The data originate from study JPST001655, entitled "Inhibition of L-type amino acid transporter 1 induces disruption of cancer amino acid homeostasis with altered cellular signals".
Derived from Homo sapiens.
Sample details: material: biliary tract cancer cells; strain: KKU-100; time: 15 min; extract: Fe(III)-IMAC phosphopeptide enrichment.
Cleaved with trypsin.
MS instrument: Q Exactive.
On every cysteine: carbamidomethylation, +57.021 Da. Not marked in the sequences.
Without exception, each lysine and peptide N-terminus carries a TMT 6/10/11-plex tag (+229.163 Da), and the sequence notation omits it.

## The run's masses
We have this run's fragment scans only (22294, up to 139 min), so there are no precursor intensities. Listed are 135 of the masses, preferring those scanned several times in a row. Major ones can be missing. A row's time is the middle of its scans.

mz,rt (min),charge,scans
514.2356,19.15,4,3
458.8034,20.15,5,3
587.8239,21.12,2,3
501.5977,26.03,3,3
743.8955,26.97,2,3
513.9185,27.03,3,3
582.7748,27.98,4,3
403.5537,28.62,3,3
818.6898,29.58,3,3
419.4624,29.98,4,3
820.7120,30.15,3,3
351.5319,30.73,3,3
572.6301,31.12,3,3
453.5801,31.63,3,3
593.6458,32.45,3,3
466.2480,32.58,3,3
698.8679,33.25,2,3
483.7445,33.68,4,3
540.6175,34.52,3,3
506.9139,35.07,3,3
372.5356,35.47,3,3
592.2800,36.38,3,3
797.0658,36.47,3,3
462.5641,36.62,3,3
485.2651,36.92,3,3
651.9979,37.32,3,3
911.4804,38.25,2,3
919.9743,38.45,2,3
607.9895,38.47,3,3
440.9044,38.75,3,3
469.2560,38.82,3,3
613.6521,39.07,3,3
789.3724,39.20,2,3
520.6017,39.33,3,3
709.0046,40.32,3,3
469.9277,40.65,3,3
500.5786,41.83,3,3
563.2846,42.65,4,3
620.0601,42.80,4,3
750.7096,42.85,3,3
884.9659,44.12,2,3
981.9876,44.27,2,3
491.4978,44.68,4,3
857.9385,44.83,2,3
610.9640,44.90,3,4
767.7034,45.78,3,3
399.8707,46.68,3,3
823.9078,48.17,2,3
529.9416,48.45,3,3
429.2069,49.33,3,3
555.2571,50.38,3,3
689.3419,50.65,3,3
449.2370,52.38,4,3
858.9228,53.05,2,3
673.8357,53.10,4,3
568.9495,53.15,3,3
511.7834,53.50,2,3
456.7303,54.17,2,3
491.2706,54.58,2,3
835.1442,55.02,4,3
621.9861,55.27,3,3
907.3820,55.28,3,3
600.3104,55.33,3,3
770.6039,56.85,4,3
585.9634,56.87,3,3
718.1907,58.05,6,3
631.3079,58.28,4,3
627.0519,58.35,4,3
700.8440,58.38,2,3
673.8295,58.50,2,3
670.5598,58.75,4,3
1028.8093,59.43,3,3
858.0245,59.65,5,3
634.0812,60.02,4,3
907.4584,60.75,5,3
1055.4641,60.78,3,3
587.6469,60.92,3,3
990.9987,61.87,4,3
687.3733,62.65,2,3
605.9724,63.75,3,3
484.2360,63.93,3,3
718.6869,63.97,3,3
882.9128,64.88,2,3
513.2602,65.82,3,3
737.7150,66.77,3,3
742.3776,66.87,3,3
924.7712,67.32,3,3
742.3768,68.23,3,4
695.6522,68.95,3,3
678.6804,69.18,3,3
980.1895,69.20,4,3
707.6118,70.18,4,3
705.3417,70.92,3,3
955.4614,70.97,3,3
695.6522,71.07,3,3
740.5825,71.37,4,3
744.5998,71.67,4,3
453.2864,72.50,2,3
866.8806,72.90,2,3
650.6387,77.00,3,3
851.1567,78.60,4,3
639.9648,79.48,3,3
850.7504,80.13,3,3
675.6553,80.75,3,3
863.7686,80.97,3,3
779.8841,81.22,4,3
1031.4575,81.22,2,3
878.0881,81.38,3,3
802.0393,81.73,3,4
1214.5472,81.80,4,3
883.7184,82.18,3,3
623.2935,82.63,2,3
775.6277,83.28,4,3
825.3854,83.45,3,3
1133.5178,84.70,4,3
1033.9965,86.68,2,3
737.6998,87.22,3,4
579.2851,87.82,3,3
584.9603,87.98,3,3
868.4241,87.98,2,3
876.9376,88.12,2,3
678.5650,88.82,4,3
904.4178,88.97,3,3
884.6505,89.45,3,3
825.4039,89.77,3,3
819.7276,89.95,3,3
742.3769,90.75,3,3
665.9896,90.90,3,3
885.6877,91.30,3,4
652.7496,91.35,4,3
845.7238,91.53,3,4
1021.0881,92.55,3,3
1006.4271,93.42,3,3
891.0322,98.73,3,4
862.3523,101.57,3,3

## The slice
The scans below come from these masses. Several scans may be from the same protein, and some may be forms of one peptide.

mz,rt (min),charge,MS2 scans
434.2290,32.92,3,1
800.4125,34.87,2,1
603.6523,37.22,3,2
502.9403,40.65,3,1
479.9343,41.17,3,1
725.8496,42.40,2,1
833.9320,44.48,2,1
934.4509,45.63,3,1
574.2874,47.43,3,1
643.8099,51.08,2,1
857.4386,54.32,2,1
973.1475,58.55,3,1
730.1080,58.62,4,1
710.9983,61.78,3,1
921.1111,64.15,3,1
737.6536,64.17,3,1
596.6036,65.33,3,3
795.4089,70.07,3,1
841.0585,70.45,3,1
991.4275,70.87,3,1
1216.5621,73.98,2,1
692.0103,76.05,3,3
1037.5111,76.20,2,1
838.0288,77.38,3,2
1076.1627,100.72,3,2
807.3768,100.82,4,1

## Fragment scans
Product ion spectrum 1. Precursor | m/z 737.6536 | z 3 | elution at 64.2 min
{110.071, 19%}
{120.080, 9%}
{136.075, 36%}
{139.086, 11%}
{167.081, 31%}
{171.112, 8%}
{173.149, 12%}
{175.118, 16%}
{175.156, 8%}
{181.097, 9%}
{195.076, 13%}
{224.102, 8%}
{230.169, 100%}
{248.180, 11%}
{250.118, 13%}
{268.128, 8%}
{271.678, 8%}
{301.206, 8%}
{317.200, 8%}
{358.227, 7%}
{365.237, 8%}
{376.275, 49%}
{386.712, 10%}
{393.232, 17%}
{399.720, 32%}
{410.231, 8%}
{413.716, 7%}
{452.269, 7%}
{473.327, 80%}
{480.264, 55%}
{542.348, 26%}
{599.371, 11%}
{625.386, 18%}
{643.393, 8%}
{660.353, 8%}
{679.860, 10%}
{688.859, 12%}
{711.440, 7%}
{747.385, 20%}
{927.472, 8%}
Peaks accounted for: 136.075 Y immonium | 230.169 whole tag | 271.678 y3-H3PO4²⁺ | 365.237 a1 | 376.275 y1 | 393.232 b1 | 452.269 a2 | 473.327 y2 | 480.264 b2 | 542.348 y3-H3PO4 | 643.393 y4-H3PO4 | 660.353 b4-H2O | 747.385 b5-H3PO4
First choice: YSPTS(+79.97)PTYS(+79.97)PTS(+79.97)PK (toss-up) or YSPTS(+79.97)PTY(+79.97)SPTS(+79.97)PK (long shot) or YSPTS(+79.97)PT(+79.97)YSPTS(+79.97)PK (long shot) or YSPT(+79.97)SPTYS(+79.97)PTS(+79.97)PK (long shot)
The peaks do not settle the modification site.
Protein: DNA-directed RNA polymerase II subunit RPB1 (POLR2A, P24928), if the peptide is right

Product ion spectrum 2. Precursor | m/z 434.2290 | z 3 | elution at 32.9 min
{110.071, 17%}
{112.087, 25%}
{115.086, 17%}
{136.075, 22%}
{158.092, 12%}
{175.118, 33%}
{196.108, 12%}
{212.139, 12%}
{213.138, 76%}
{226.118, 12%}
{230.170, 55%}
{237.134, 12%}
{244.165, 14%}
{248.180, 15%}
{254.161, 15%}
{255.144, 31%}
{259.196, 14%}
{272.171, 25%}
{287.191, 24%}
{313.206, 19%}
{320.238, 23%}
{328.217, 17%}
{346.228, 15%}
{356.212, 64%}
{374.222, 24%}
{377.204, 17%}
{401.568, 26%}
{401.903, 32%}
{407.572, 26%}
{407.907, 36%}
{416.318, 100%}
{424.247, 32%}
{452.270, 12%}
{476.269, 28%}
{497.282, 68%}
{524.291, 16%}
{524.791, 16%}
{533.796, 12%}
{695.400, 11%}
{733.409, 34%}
Peaks accounted for: 112.087 R-NH3 immonium | 158.092 y1-NH3 | 175.118 y1 | 230.170 whole tag | 254.161 y2-H2O | 255.144 y2-NH3 | 259.196 a1 | 272.171 y2 | 287.191 b1 | 356.212 b2-H3PO4 | 401.568 parent-H3PO4³⁺ | 401.903 parent-H3PO4³⁺+i | 424.247 y7²⁺ | 497.282 y4 | 733.409 y6-NH3
First choice: GS(+79.97)PPRPQPR (near certain)
Protein: Protein virilizer homolog (VIRMA, Q69YN4)

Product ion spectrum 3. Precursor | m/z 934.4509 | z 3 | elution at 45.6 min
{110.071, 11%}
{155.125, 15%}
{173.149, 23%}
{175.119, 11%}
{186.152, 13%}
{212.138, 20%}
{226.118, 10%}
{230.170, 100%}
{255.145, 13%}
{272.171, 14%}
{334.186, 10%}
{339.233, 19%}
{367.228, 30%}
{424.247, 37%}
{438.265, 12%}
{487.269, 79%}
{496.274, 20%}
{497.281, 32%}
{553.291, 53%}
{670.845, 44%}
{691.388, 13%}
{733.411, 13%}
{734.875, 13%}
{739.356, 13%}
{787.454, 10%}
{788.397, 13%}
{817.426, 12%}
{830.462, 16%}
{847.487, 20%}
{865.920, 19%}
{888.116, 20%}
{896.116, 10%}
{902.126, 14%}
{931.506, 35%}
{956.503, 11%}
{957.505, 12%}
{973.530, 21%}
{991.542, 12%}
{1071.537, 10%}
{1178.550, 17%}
Relative to scan 2, the neutral mass is about 1500.67 Da heavier. The peaks in common include that scan's y1, y2, y4 and y7²⁺.
Peaks accounted for: 110.071 H immonium | 175.119 y1 | 226.118 int PQ | 230.170 whole tag | 255.145 y2-NH3 | 272.171 y2 | 339.233 a1 | 367.228 b1 | 424.247 y7²⁺ | 438.265 b2 | 487.269 y9-H3PO4²⁺ | 497.281 y4 | 553.291 b3 | 670.845 b8²⁺ | 733.411 y6-NH3 | 734.875 b9²⁺ | 739.356 b5 | 830.462 y7-NH3 | 847.487 y7 | 865.920 b11²⁺ | 973.530 y9-H3PO4
First choice: HADGEKEDQFN(+0.98)GS(+79.97)PPRPQPR (very likely)
Protein: Protein virilizer homolog (VIRMA, Q69YN4)

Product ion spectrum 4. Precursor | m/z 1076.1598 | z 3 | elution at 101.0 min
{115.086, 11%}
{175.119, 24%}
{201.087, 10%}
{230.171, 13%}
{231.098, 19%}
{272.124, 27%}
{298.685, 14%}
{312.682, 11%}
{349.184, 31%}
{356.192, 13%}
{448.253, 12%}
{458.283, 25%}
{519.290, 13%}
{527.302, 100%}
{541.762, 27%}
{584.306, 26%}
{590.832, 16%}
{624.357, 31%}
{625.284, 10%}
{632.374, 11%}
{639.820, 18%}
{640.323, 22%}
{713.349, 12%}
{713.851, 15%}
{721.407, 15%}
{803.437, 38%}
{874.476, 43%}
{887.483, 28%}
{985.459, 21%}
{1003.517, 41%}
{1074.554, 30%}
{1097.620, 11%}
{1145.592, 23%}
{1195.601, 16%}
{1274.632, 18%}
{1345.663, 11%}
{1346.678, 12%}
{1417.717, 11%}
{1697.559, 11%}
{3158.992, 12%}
Peaks accounted for: 175.119 y1 | 201.087 int EA | 230.171 whole tag | 231.098 int TE | 272.124 int EAA | 349.184 y3 | 356.192 int AGNL | 448.253 y4 | 458.283 b2 | 519.290 y5 | 527.302 b3-H3PO4 | 624.357 b4-H3PO4 | 625.284 b3 | 632.374 y6 | 721.407 b5-H3PO4 | 803.437 y8 | 874.476 y9 | 985.459 b7-H3PO4 | 1003.517 y10 | 1074.554 y11 | 1145.592 y12 | 1195.601 b9-H3PO4 | 1274.632 y13 | 1345.663 y14 | 1346.678 y14+i
First choice: LDS(+79.97)PPPS(+79.97)PITEASEAAEAAEAGNLAVSSR (near certain)
Protein: 182 kDa tankyrase-1-binding protein (TNKS1BP1, Q9C0C2)

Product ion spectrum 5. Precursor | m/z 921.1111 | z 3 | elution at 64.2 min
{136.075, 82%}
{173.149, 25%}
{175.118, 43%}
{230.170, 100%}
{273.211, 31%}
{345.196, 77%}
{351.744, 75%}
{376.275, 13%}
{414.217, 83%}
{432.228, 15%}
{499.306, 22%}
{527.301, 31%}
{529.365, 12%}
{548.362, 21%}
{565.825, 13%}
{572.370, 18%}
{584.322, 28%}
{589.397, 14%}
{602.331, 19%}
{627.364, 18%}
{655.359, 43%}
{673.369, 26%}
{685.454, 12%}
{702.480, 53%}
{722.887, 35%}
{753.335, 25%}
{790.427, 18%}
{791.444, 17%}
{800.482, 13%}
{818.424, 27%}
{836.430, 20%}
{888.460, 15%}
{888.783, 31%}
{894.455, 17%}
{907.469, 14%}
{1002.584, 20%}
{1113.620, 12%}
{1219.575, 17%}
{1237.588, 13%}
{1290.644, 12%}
Peaks accounted for: 136.075 Y immonium | 175.118 y1 | 230.170 whole tag | 345.196 b1 | 351.744 y4²⁺ | 414.217 b2-H2O | 432.228 b2 | 527.301 b3-H2O | 565.825 y8²⁺ | 572.370 y3-NH3 | 584.322 b4-H2O | 589.397 y3 | 602.331 b4 | 655.359 b5-H2O | 673.369 b5 | 685.454 y4-NH3 | 702.480 y4 | 722.887 y11²⁺ | 800.482 y5-NH3 | 818.424 b6-H2O | 836.430 b6 | 907.469 b7 | 1002.584 y7 | 1113.620 y8-NH3 | 1219.575 b10-H3PO4
First choice: DSLGAYAS(+79.97)QDANEQGQDLGKR (toss-up) or DS(+79.97)LGAYASQDANEQGQDLGKR (long shot)
The peaks do not settle the modification site.
Protein: 182 kDa tankyrase-1-binding protein (TNKS1BP1, Q9C0C2)

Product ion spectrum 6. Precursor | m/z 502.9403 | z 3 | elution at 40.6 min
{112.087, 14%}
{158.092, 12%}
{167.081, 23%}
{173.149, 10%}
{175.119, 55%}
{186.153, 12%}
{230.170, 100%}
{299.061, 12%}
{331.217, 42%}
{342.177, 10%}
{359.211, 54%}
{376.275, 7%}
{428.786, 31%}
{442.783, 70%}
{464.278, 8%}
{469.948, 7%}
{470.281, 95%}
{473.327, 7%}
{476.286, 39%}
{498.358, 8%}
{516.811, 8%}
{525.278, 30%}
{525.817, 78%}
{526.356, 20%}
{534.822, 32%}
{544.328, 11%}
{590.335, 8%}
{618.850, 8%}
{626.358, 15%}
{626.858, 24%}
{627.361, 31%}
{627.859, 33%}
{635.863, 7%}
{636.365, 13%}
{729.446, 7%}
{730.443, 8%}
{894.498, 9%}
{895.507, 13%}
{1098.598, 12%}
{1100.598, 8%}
Peaks accounted for: 112.087 R-NH3 immonium | 158.092 y1-NH3 | 175.119 y1 | 230.170 whole tag | 331.217 a1 | 342.177 y3-NH3 | 359.211 b1 | 442.783 b4²⁺ | 470.281 parent-H3PO4³⁺ | 525.278 y5-H3PO4 | 525.817 b6-H3PO4²⁺ | 526.356 int PAK
First choice: EPAKPS(+79.97)PSR (toss-up) or EPAKPSPS(+79.97)R (toss-up)
The peaks do not settle the modification site.
Protein: RalA-binding protein 1 (RALBP1, Q15311)

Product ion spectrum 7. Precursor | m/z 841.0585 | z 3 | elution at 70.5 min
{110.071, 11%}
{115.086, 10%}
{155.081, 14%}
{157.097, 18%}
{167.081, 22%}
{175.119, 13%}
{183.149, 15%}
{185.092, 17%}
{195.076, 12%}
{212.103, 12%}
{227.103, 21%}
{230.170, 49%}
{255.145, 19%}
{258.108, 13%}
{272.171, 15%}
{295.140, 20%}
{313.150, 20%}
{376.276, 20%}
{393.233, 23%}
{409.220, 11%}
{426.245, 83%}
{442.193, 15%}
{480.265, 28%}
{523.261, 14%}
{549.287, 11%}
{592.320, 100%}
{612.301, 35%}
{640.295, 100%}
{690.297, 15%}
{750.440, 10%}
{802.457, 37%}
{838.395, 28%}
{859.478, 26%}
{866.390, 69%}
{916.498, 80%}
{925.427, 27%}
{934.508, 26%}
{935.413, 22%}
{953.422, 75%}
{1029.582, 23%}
Peaks accounted for: no ion series assigned
First choice: unidentified

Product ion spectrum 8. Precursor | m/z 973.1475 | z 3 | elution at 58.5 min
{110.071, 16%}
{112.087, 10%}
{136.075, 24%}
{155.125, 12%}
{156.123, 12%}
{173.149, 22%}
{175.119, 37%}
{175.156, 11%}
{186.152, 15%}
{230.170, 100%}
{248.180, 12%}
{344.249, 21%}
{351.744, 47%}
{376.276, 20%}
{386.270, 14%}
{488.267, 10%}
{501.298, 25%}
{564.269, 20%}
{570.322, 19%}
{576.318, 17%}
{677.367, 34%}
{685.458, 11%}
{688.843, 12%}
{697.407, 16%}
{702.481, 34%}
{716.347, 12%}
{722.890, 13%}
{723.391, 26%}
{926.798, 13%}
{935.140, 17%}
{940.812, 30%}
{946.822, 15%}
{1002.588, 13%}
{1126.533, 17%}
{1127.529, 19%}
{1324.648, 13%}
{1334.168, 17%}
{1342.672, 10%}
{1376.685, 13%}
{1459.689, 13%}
Peaks accounted for: 112.087 R-NH3 immonium | 136.075 Y immonium | 175.119 y1 | 230.170 whole tag | 351.744 y4²⁺ | 386.270 b1 | 501.298 b2 | 570.322 b3-H3PO4 | 685.458 y4-NH3 | 702.481 y4 | 722.890 y11²⁺ | 1002.588 y7
First choice: RDS(+79.97)LGAYASQDANEQGQDLGKR (toss-up) or RDSLGAY(+79.97)ASQDANEQGQDLGKR (long shot) or RDSLGAYAS(+79.97)QDANEQGQDLGKR (long shot)
The peaks do not settle the modification site.
Protein: 182 kDa tankyrase-1-binding protein (TNKS1BP1, Q9C0C2)

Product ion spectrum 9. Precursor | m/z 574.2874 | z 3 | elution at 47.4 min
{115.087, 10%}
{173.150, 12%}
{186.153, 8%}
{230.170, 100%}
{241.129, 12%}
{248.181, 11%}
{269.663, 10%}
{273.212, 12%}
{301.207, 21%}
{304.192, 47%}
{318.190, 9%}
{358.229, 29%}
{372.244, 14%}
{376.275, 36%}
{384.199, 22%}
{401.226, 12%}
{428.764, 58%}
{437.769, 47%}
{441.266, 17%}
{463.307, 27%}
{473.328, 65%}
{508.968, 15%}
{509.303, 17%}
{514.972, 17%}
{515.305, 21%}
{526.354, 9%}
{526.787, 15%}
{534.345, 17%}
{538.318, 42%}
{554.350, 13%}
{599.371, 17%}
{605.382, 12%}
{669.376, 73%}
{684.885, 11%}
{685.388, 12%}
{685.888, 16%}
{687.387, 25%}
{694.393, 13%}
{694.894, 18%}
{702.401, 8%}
Peaks accounted for: 230.170 whole tag | 273.212 a1 | 301.207 b1 | 372.244 b2 | 376.275 y1 | 428.764 y6-H3PO4²⁺ | 441.266 b3-H3PO4 | 473.328 y2 | 554.350 b4-H3PO4 | 599.371 y4-H3PO4 | 669.376 b5-H3PO4
First choice: AAS(+79.97)LDTRGS(+79.97)PK (very likely)
Protein: Voltage-dependent calcium channel beta subunit-associated regulatory protein (CBARP, Q8N350)

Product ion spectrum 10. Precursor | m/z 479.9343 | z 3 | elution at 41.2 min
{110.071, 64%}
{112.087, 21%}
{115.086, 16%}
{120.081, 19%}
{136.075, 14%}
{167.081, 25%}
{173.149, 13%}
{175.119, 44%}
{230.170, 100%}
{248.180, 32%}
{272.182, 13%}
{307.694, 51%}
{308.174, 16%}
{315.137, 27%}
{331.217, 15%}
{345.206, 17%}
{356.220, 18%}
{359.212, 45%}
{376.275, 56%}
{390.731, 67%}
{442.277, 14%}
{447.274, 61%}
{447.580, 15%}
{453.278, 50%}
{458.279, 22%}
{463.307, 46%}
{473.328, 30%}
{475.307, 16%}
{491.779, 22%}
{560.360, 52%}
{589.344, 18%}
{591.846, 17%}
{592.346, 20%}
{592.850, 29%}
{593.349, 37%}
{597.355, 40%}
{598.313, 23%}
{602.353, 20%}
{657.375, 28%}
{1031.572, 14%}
Peaks accounted for: 112.087 R-NH3 immonium | 230.170 whole tag | 307.694 b3²⁺ | 331.217 a1 | 356.220 b4²⁺ | 359.212 b1 | 376.275 y1 | 390.731 b5-H3PO4²⁺ | 447.274 parent-H3PO4³⁺ | 458.279 b2 | 463.307 y2 | 560.360 y3 | 597.355 b3-NH3
First choice: EVRPS(+79.97)PSK (near certain)
Protein: Protein Jumonji (JARID2, Q92833)

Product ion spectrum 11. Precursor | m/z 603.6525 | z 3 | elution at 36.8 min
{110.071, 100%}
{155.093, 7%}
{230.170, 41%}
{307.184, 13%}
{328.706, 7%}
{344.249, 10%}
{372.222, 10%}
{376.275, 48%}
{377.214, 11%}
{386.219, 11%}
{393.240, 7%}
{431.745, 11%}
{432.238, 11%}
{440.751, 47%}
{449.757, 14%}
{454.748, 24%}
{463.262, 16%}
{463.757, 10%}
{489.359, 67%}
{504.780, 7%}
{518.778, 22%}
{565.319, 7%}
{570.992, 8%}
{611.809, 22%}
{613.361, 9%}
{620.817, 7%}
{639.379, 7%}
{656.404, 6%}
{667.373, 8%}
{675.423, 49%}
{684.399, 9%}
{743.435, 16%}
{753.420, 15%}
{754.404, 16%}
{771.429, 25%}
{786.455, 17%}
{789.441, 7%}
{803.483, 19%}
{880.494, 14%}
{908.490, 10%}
Peaks accounted for: 110.071 H immonium | 230.170 whole tag | 307.184 b4-H3PO4²⁺ | 376.275 y1 | 386.219 b6-H3PO4²⁺ | 393.240 y5-H2O²⁺ | 454.748 b7-H3PO4²⁺ | 489.359 y2 | 518.778 b8-H3PO4²⁺ | 570.992 parent-H3PO4³⁺ | 611.809 b10-H3PO4²⁺ | 613.361 b4-H3PO4 | 675.423 y4 | 684.399 b5-H3PO4 | 771.429 b6-H3PO4 | 786.455 y5-NH3 | 803.483 y5 | 908.490 b7-H3PO4
First choice: RSAS(+79.97)ASHQADIK (toss-up) or RS(+79.97)ASASHQADIK (long shot)
The peaks do not settle the modification site.
Protein: Delta(14)-sterol reductase LBR (LBR, Q14739)

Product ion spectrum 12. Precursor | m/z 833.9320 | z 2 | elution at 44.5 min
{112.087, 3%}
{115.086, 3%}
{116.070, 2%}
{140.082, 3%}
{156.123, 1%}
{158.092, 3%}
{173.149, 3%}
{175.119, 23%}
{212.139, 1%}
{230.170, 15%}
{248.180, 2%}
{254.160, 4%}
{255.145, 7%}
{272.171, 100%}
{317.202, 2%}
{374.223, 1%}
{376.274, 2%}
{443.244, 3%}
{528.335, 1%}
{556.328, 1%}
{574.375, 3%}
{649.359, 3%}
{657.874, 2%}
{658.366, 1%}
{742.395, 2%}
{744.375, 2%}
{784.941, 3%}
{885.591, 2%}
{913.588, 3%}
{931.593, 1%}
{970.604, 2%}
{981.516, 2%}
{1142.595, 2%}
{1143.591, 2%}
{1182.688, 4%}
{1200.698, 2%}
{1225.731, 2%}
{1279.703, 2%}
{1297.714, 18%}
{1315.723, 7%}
Peaks accounted for: 112.087 R-NH3 immonium | 158.092 y1-NH3 | 175.119 y1 | 230.170 whole tag | 254.160 y2-H2O | 255.145 y2-NH3 | 272.171 y2 | 317.202 b1 | 374.223 b2 | 443.244 b3-H3PO4 | 556.328 b4-H3PO4 | 649.359 b9-H3PO4²⁺ | 784.941 parent-H3PO4²⁺ | 913.588 b5-H3PO4 | 970.604 b6-H3PO4 | 1182.688 b8-H3PO4 | 1297.714 b9-H3PO4
First choice: SGS(+79.97)LKGPDDPR (near certain)
Protein: Protein bicaudal D homolog 1 (BICD1, Q96G01)

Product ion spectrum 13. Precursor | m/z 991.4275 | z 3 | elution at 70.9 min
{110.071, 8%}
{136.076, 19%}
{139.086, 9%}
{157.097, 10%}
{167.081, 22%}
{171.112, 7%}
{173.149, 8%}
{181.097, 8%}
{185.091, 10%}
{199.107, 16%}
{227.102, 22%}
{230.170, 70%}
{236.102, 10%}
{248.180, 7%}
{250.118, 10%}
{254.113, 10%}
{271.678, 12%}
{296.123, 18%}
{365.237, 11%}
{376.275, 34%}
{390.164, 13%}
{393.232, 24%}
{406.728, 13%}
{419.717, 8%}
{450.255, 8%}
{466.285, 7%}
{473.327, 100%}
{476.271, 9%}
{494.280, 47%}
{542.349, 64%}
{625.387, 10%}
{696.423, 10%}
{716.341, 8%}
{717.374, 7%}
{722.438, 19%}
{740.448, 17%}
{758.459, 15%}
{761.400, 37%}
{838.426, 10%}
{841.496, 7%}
Peaks accounted for: 136.076 Y immonium | 157.097 int PS-CO | 167.081 int PS-H2O | 171.112 int TP-CO | 181.097 int TP-H2O | 185.091 int PS | 199.107 int TP | 227.102 int PE | 230.170 whole tag | 271.678 y3-H3PO4²⁺ | 365.237 a1 | 376.275 y1 | 390.164 int PEY | 393.232 b1 | 419.717 y5²⁺ | 466.285 a2 | 473.327 y2 | 476.271 b2-H2O | 494.280 b2 | 542.349 y3-H3PO4 | 740.448 y5-H3PO4 | 838.426 y5 | 841.496 y6-H3PO4
First choice: YTPT(+79.97)S(+79.97)PSYSPSSPEYTPTS(+79.97)PK (toss-up) or YTPTS(+79.97)PSYS(+79.97)PSSPEYTPT(+79.97)SPK (long shot) or YTPTS(+79.97)PSYSPSS(+79.97)PEYTPT(+79.97)SPK (long shot)
The peaks do not settle the modification site.
Protein: DNA-directed RNA polymerase II subunit RPB1 (POLR2A, P24928), if the peptide is right

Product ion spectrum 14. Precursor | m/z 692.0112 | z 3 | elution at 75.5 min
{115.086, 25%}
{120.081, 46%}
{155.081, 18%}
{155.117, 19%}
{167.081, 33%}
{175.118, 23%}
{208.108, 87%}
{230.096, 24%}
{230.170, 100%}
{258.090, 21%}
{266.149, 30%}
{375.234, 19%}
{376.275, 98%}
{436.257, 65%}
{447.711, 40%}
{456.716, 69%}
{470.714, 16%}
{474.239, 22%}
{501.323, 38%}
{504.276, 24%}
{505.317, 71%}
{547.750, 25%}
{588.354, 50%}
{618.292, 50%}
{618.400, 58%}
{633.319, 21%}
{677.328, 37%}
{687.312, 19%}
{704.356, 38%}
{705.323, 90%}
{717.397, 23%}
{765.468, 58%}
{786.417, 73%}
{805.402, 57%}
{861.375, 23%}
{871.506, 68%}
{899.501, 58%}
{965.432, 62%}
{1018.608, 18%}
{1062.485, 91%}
Peaks accounted for: 120.081 F immonium | 230.170 whole tag | 376.275 y1 | 474.239 b2 | 505.317 y2 | 618.292 b4 | 618.400 y3 | 633.319 y9-NH3²⁺ | 677.328 a5 | 687.312 b5-H2O | 705.323 b5 | 765.468 y4 | 861.375 b7-H3PO4 | 1018.608 y7
First choice: EDSGSSS(+79.97)PPGVFLEK (likely) or EDSGSS(+79.97)SPPGVFLEK (long shot)
The peaks do not settle the modification site.
Protein: Rho GTPase-activating protein 39 (ARHGAP39, Q9C0H5)

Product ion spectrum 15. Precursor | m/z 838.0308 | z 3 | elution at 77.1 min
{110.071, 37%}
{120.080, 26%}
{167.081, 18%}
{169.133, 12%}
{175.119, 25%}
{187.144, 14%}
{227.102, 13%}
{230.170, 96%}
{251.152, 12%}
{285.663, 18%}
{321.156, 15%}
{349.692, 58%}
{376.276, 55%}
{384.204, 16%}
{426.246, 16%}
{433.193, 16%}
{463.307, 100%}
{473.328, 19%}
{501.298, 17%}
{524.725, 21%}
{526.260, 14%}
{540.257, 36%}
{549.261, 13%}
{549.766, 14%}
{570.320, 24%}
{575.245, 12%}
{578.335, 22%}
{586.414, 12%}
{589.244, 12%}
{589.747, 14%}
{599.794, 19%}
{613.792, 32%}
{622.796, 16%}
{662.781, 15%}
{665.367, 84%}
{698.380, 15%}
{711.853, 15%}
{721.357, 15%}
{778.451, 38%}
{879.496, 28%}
Peaks accounted for: 120.080 F immonium | 230.170 whole tag | 251.152 b2²⁺ | 285.663 b3-H3PO4²⁺ | 349.692 b4-H3PO4²⁺ | 376.276 y1 | 433.193 b5-H3PO4²⁺ | 463.307 y2 | 501.298 b2 | 578.335 y3 | 665.367 y4 | 698.380 b4-H3PO4 | 778.451 y5 | 879.496 y6
First choice: RDS(+79.97)QS(+79.97)S(+79.97)NEFLTISDSK (likely) or RDS(+79.97)QS(+79.97)SNEFLT(+79.97)ISDSK (long shot)
The peaks do not settle the modification site.
Protein: BMP-2-inducible protein kinase (BMP2K, Q9NSY1)

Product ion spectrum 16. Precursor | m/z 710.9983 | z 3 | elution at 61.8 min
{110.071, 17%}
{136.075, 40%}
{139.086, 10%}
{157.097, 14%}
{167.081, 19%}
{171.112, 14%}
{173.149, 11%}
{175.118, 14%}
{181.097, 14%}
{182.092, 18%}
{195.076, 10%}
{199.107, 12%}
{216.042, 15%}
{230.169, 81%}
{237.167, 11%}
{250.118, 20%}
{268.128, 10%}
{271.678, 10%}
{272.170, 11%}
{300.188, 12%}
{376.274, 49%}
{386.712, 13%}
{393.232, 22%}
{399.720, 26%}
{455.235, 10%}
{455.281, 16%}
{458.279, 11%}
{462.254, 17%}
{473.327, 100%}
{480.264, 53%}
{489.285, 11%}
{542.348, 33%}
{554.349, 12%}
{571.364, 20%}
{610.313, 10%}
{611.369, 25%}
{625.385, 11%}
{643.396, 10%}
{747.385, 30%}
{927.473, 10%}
Peaks accounted for: 136.075 Y immonium | 171.112 int PT-CO | 181.097 int PT-H2O | 199.107 int PT | 230.169 whole tag | 237.167 y2²⁺ | 271.678 y3-H3PO4²⁺ | 376.274 y1 | 393.232 b1 | 462.254 b2-H2O | 473.327 y2 | 480.264 b2 | 542.348 y3-H3PO4 | 643.396 y4-H3PO4 | 747.385 b5-H3PO4
First choice: YSPTS(+79.97)PTYSPTS(+79.97)PK (likely) or YSPTSPTYS(+79.97)PTS(+79.97)PK (long shot) or YSPT(+79.97)SPTYSPTS(+79.97)PK (long shot)
The peaks do not settle the modification site.
Protein: DNA-directed RNA polymerase II subunit RPB1 (POLR2A, P24928)

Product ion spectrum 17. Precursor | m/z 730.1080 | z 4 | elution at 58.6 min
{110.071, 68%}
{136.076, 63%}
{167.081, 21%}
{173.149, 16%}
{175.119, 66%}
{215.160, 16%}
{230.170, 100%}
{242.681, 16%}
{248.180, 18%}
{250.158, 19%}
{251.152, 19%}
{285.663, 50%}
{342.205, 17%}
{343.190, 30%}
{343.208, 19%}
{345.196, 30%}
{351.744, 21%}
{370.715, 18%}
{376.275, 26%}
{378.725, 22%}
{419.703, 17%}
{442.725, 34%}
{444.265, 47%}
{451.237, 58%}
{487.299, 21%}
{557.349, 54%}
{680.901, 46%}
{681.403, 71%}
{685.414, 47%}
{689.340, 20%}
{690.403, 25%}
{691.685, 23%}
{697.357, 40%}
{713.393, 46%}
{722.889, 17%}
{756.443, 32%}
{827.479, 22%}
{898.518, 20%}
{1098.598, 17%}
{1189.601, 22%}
Peaks accounted for: 136.076 Y immonium | 175.119 y1 | 230.170 whole tag | 251.152 b2²⁺ | 285.663 b3-H3PO4²⁺ | 342.205 b4-H3PO4²⁺ | 351.744 y4²⁺ | 370.715 b5-H3PO4²⁺ | 419.703 b5²⁺ | 722.889 y11²⁺
First choice: RDS(+79.97)LGAYASQDANEQGQDLGKR (very likely)
Protein: 182 kDa tankyrase-1-binding protein (TNKS1BP1, Q9C0C2)
Apparently also in the isolation window: DVLQAAAAEHQDQGQEVNGEVRS(+79.97)R [z=4] - 444.265 b2 | 557.349 b3 | 756.443 b5 | 827.479 b6 | 898.518 b7 | 1098.598 b9

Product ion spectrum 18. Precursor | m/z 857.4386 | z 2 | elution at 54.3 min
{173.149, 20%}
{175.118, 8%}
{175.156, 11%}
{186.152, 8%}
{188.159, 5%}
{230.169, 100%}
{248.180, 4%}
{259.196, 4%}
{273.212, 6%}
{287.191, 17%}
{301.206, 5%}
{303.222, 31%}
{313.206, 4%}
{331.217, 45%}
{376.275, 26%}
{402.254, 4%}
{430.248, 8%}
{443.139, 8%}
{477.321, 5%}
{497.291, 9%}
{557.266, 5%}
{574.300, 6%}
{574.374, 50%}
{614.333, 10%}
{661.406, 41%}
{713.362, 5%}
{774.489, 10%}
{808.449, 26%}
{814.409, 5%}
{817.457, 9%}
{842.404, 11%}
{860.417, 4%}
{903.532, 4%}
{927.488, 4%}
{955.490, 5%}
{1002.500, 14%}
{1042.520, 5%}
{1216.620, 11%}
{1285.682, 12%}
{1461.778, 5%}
Peaks accounted for: 230.169 whole tag | 303.222 a1 | 331.217 b1 | 376.275 y1 | 477.321 y2 | 497.291 b3-H3PO4 | 574.374 y3 | 661.406 y4 | 713.362 b5-H3PO4 | 774.489 y5 | 808.449 parent-H3PO4²⁺ | 842.404 b6-H3PO4 | 903.532 y6 | 955.490 b7-H3PO4 | 1042.520 b8-H3PO4 | 1285.682 y10-H3PO4
First choice: TPS(+79.97)SEEISPTK (likely) or TPSS(+79.97)EEISPTK (long shot)
The peaks do not settle the modification site.
Protein: RalA-binding protein 1 (RALBP1, Q15311)

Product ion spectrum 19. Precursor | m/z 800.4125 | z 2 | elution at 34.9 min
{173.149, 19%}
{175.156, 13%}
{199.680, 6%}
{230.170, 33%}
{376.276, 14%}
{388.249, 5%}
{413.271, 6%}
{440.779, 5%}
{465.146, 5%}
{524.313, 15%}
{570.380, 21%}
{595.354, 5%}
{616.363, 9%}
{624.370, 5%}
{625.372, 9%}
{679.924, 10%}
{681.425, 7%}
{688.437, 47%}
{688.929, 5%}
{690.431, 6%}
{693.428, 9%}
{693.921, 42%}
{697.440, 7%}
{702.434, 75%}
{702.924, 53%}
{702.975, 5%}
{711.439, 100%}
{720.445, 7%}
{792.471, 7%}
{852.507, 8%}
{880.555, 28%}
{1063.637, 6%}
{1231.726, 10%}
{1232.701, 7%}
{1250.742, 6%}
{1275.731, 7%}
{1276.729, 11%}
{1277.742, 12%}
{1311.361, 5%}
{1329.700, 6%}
Peaks accounted for: 230.170 whole tag | 376.276 y1 | 440.779 y6²⁺ | 570.380 y3 | 880.555 y6
First choice: S(+79.97)RS(+79.97)PGRPPK (very likely)
Protein: Delta(14)-sterol reductase LBR (LBR, Q14739)

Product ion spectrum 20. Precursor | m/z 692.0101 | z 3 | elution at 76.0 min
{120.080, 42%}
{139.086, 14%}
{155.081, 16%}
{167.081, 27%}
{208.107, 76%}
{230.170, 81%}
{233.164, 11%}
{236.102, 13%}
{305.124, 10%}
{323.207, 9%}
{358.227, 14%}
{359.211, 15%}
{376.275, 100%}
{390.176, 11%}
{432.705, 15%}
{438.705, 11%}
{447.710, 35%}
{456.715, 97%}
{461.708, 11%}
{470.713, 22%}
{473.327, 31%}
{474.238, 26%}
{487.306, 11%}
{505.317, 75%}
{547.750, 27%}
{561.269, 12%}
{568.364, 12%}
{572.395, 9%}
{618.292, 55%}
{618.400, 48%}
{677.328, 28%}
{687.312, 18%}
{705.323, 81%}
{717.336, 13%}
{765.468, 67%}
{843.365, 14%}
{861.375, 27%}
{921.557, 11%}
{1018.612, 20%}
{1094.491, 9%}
Peaks accounted for: 120.080 F immonium | 155.081 int PG | 230.170 whole tag | 359.211 b1 | 376.275 y1 | 474.238 b2 | 487.306 y2-H2O | 505.317 y2 | 561.269 b3 | 618.292 b4 | 618.400 y3 | 677.328 a5 | 687.312 b5-H2O | 705.323 b5 | 765.468 y4 | 861.375 b7-H3PO4 | 921.557 y6 | 1018.612 y7
First choice: EDSGSSS(+79.97)PPGVFLEK (very likely) or EDSGSS(+79.97)SPPGVFLEK (long shot)
The peaks do not settle the modification site.
Protein: Rho GTPase-activating protein 39 (ARHGAP39, Q9C0H5)

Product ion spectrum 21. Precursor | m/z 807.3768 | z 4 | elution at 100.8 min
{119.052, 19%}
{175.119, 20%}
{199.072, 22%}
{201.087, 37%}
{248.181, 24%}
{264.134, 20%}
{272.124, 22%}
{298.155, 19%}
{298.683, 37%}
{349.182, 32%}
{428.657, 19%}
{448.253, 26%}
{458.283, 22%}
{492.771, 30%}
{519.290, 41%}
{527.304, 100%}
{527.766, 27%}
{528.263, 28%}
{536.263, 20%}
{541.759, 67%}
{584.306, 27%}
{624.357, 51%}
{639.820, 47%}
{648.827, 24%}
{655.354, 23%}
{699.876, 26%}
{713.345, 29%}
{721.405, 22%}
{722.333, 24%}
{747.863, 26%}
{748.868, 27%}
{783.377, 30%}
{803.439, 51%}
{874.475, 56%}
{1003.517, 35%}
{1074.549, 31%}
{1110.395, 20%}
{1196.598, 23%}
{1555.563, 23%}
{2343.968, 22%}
Same neutral mass as scan 4, in a different charge state and at about the same time. Shared peaks include scan 4's y1, y3, y4, y5, y8, y9, y10 and y11.
Peaks accounted for: 175.119 y1 | 201.087 int EA | 272.124 int EAA | 349.182 y3 | 448.253 y4 | 458.283 b2 | 519.290 y5 | 527.304 b3-H3PO4 | 624.357 b4-H3PO4 | 721.405 b5-H3PO4 | 722.333 b4 | 803.439 y8 | 874.475 y9 | 1003.517 y10 | 1074.549 y11
First choice: LDS(+79.97)PPPS(+79.97)PITEASEAAEAAEAGNLAVSSR (very likely)
Protein: 182 kDa tankyrase-1-binding protein (TNKS1BP1, Q9C0C2)

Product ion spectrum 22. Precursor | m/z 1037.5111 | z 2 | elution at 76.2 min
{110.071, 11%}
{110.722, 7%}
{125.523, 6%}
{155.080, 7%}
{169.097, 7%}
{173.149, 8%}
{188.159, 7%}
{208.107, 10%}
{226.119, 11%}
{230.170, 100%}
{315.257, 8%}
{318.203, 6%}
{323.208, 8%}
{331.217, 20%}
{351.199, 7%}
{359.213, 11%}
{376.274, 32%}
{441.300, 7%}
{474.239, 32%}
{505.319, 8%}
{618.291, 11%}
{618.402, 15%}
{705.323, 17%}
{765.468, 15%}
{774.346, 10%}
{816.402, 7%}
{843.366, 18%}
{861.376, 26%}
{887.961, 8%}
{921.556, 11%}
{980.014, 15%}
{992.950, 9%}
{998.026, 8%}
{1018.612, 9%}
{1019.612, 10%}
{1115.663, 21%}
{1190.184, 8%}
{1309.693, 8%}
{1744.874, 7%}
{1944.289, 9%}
Same neutral mass as scan 20, in a different charge state and at about the same time. The peaks in common include scan 20's b4, b5, y1, y2, y3, y4, y6 and y7.
Peaks accounted for: 155.080 int PG | 230.170 whole tag | 331.217 a1 | 351.199 int PPGV | 359.213 b1 | 376.274 y1 | 474.239 b2 | 505.319 y2 | 618.291 b4 | 618.402 y3 | 705.323 b5 | 765.468 y4 | 774.346 b6-H2O | 861.376 b7-H3PO4 | 921.556 y6 | 1018.612 y7 | 1019.612 y7+i | 1115.663 y8
First choice: EDSGSSS(+79.97)PPGVFLEK (likely) or EDSGSS(+79.97)SPPGVFLEK (long shot)
The peaks do not settle the modification site.
Protein: Rho GTPase-activating protein 39 (ARHGAP39, Q9C0H5)

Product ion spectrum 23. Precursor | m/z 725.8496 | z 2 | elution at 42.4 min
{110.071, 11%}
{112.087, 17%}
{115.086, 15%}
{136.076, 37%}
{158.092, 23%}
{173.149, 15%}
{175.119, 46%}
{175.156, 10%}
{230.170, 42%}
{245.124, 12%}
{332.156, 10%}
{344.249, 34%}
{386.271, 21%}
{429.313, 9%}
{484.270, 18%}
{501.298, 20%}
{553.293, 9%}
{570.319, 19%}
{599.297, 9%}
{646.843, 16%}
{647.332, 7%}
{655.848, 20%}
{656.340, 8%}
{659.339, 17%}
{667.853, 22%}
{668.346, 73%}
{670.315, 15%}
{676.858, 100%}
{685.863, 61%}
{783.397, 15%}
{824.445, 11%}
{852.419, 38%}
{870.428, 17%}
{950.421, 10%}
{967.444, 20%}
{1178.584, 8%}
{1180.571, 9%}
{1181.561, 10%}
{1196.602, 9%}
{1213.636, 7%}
Peaks accounted for: 112.087 R-NH3 immonium | 136.076 Y immonium | 158.092 y1-NH3 | 175.119 y1 | 230.170 whole tag | 245.124 y2-NH3 | 332.156 y3-NH3 | 386.271 b1 | 484.270 b2-NH3 | 501.298 b2 | 570.319 b3-H3PO4 | 670.315 y6 | 676.858 parent-H3PO4²⁺ | 783.397 y7 | 852.419 y8-H3PO4 | 967.444 y9-H3PO4
First choice: RDS(+79.97)LGTYSSR (near certain)
Protein: 182 kDa tankyrase-1-binding protein (TNKS1BP1, Q9C0C2)

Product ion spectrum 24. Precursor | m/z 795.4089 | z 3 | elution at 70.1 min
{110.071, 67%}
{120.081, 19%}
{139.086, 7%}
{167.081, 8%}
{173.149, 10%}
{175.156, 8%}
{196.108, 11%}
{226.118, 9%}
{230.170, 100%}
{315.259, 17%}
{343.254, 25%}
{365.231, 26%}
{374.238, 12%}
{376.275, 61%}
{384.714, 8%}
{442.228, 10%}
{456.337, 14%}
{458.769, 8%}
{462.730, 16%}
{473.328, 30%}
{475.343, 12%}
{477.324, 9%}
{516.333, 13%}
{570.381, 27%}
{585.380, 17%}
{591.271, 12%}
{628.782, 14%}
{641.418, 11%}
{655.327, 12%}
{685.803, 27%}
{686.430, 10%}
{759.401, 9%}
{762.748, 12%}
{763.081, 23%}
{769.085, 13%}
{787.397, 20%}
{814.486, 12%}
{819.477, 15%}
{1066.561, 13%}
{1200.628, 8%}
Peaks accounted for: 230.170 whole tag | 315.259 a1 | 343.254 b1 | 365.231 y5-H3PO4²⁺ | 376.275 y1 | 456.337 b2 | 462.730 y6-H2O²⁺ | 516.333 y3-H3PO4 | 585.380 b3 | 686.430 b4 | 762.748 parent-H3PO4³⁺ | 763.081 parent-H3PO4³⁺+i | 814.486 b5 | 1200.628 b8
First choice: LLETQEQEIEDGRAS(+79.97)K (near certain)
Protein: Kinesin-like protein KIF15 (KIF15, Q9NS87)

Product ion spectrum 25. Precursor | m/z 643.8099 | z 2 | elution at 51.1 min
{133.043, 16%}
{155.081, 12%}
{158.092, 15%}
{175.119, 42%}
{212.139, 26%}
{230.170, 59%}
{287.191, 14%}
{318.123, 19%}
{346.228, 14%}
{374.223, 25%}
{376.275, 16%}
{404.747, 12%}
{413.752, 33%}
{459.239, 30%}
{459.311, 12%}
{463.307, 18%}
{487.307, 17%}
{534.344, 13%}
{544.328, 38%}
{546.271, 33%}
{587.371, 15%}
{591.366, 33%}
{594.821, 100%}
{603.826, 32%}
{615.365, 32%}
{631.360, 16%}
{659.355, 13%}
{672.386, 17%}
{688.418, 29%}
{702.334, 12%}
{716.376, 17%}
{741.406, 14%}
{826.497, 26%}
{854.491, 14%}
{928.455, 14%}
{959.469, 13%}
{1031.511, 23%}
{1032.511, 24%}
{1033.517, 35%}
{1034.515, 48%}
Peaks accounted for: 133.043 C(cam) immonium | 158.092 y1-NH3 | 175.119 y1 | 230.170 whole tag | 287.191 b1 | 318.123 y2-NH3 | 346.228 a2 | 374.223 b2 | 459.311 a3 | 487.307 b3 | 544.328 b4 | 587.371 a5 | 594.821 parent-H3PO4²⁺ | 615.365 b5 | 672.386 b6 | 702.334 y7-H3PO4 | 741.406 b7-H3PO4 | 854.491 b8-H3PO4
First choice: GSLGAGS(+79.97)LCR (near certain)
Protein: Partitioning defective 6 homolog gamma (PARD6G, Q9BYG4)

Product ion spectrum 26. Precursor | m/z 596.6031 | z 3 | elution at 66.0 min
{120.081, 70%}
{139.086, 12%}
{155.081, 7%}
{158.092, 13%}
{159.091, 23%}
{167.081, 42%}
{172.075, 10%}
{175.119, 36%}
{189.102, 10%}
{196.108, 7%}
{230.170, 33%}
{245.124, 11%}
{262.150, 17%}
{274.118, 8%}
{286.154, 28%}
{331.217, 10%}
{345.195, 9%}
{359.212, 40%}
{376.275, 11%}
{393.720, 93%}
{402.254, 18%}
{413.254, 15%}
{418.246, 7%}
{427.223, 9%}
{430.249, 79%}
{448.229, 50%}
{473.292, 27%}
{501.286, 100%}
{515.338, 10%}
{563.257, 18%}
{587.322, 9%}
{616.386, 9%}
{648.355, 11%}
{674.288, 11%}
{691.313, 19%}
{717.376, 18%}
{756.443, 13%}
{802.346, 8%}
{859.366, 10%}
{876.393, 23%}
Peaks accounted for: 120.081 F immonium | 155.081 int PG | 158.092 y1-NH3 | 159.091 W immonium | 175.119 y1 | 230.170 whole tag | 245.124 y2-NH3 | 262.150 y2 | 274.118 int WS | 331.217 a1 | 359.212 b1 | 402.254 a2 | 430.249 b2 | 448.229 y3 | 473.292 a3 | 501.286 b3 | 563.257 y4 | 648.355 b4 | 674.288 y5-NH3 | 691.313 y5 | 717.376 b5-H3PO4 | 802.346 y6-NH3 | 859.366 y7-NH3 | 876.393 y7
First choice: EAAFS(+79.97)PGQQDWSR (near certain)
Protein: 182 kDa tankyrase-1-binding protein (TNKS1BP1, Q9C0C2)

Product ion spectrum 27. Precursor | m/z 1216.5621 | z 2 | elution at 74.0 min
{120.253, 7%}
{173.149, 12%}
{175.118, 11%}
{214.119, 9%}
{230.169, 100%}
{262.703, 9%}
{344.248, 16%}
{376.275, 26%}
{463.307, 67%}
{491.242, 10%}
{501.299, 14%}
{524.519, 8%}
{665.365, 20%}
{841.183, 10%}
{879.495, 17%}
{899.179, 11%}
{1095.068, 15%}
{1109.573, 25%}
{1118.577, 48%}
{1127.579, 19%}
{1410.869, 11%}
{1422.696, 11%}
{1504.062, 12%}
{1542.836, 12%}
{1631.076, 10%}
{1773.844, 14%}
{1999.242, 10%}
Peaks accounted for: 230.169 whole tag | 376.275 y1 | 463.307 y2 | 501.299 b2 | 665.365 y4 | 879.495 y6
First choice: RDSQS(+79.97)S(+79.97)NEFLTISDSK (long shot) or RDS(+79.97)QSS(+79.97)NEFLTISDSK (long shot) or RDS(+79.97)QS(+79.97)SNEFLTISDSK (long shot)
The peaks do not settle the modification site.
Protein: BMP-2-inducible protein kinase (BMP2K, Q9NSY1)

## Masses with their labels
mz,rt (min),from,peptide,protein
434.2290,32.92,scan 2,GS(+79.97)PPRPQPR,VIRMA
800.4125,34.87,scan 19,S(+79.97)RS(+79.97)PGRPPK,LBR
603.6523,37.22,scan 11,RSAS(+79.97)ASHQADIK (site uncertain),LBR
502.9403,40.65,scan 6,EPAKPS(+79.97)PSR (site uncertain),RALBP1
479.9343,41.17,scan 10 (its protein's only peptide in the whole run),EVRPS(+79.97)PSK,JARID2 (rests on one peptide)
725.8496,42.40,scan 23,RDS(+79.97)LGTYSSR,TNKS1BP1
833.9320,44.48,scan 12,SGS(+79.97)LKGPDDPR,BICD1
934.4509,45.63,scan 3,HADGEKEDQFN(+0.98)GS(+79.97)PPRPQPR,VIRMA
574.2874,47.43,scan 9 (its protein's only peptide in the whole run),AAS(+79.97)LDTRGS(+79.97)PK,CBARP (rests on one peptide)
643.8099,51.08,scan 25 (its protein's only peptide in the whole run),GSLGAGS(+79.97)LCR,PARD6G (rests on one peptide)
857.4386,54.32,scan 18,TPS(+79.97)SEEISPTK (site uncertain),RALBP1
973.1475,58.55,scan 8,RDS(+79.97)LGAYASQDANEQGQDLGKR (site uncertain),TNKS1BP1
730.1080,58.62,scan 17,RDS(+79.97)LGAYASQDANEQGQDLGKR,TNKS1BP1
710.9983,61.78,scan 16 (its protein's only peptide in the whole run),YSPTS(+79.97)PTYSPTS(+79.97)PK (site uncertain),POLR2A (rests on one peptide)
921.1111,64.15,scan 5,DSLGAYAS(+79.97)QDANEQGQDLGKR (site uncertain),TNKS1BP1
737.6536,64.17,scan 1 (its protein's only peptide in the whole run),YSPTS(+79.97)PTYS(+79.97)PTS(+79.97)PK (only a guess),"POLR2A, if the peptide is right (rests on one peptide)"
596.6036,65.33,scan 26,EAAFS(+79.97)PGQQDWSR,TNKS1BP1
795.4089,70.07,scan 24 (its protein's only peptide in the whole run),LLETQEQEIEDGRAS(+79.97)K,KIF15 (rests on one peptide)
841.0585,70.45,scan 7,unlabelled,-
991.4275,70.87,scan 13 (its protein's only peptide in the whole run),YTPT(+79.97)S(+79.97)PSYSPSSPEYTPTS(+79.97)PK (uncertain),"POLR2A, if the peptide is right (rests on one peptide)"
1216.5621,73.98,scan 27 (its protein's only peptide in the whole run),RDSQS(+79.97)S(+79.97)NEFLTISDSK (site uncertain),BMP2K (rests on one peptide)
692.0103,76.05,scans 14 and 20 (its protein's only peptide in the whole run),EDSGSSS(+79.97)PPGVFLEK (site uncertain),ARHGAP39 (rests on one peptide)
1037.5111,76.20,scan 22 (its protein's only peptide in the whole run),EDSGSSS(+79.97)PPGVFLEK (site uncertain),ARHGAP39 (rests on one peptide)
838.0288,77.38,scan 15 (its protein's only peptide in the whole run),RDS(+79.97)QS(+79.97)S(+79.97)NEFLTISDSK (site uncertain),BMP2K (rests on one peptide)
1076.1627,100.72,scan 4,LDS(+79.97)PPPS(+79.97)PITEASEAAEAAEAGNLAVSSR,TNKS1BP1
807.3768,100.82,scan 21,LDS(+79.97)PPPS(+79.97)PITEASEAAEAAEAGNLAVSSR,TNKS1BP1

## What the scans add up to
- Scans 2 and 3: 2 peptides of Protein virilizer homolog (VIRMA, Q69YN4). These scans cover residues 161-180 of its 1812 residues.
- Scans 4, 5, 8, 17, 21, 23 and 26: 5 peptides of 182 kDa tankyrase-1-binding protein (TNKS1BP1, Q9C0C2). These scans cover residues 492-520, 870-879, 891-912 and 1099-1111 of its 1729 residues.
- Scans 6 and 18: 2 peptides of RalA-binding protein 1 (RALBP1, Q15311). These scans cover residues 27-37 and 640-648 of its 655 residues.
- Scans 11 and 19: 2 peptides of Delta(14)-sterol reductase LBR (LBR, Q14739). These scans cover residues 84-92 and 96-107 of its 615 residues.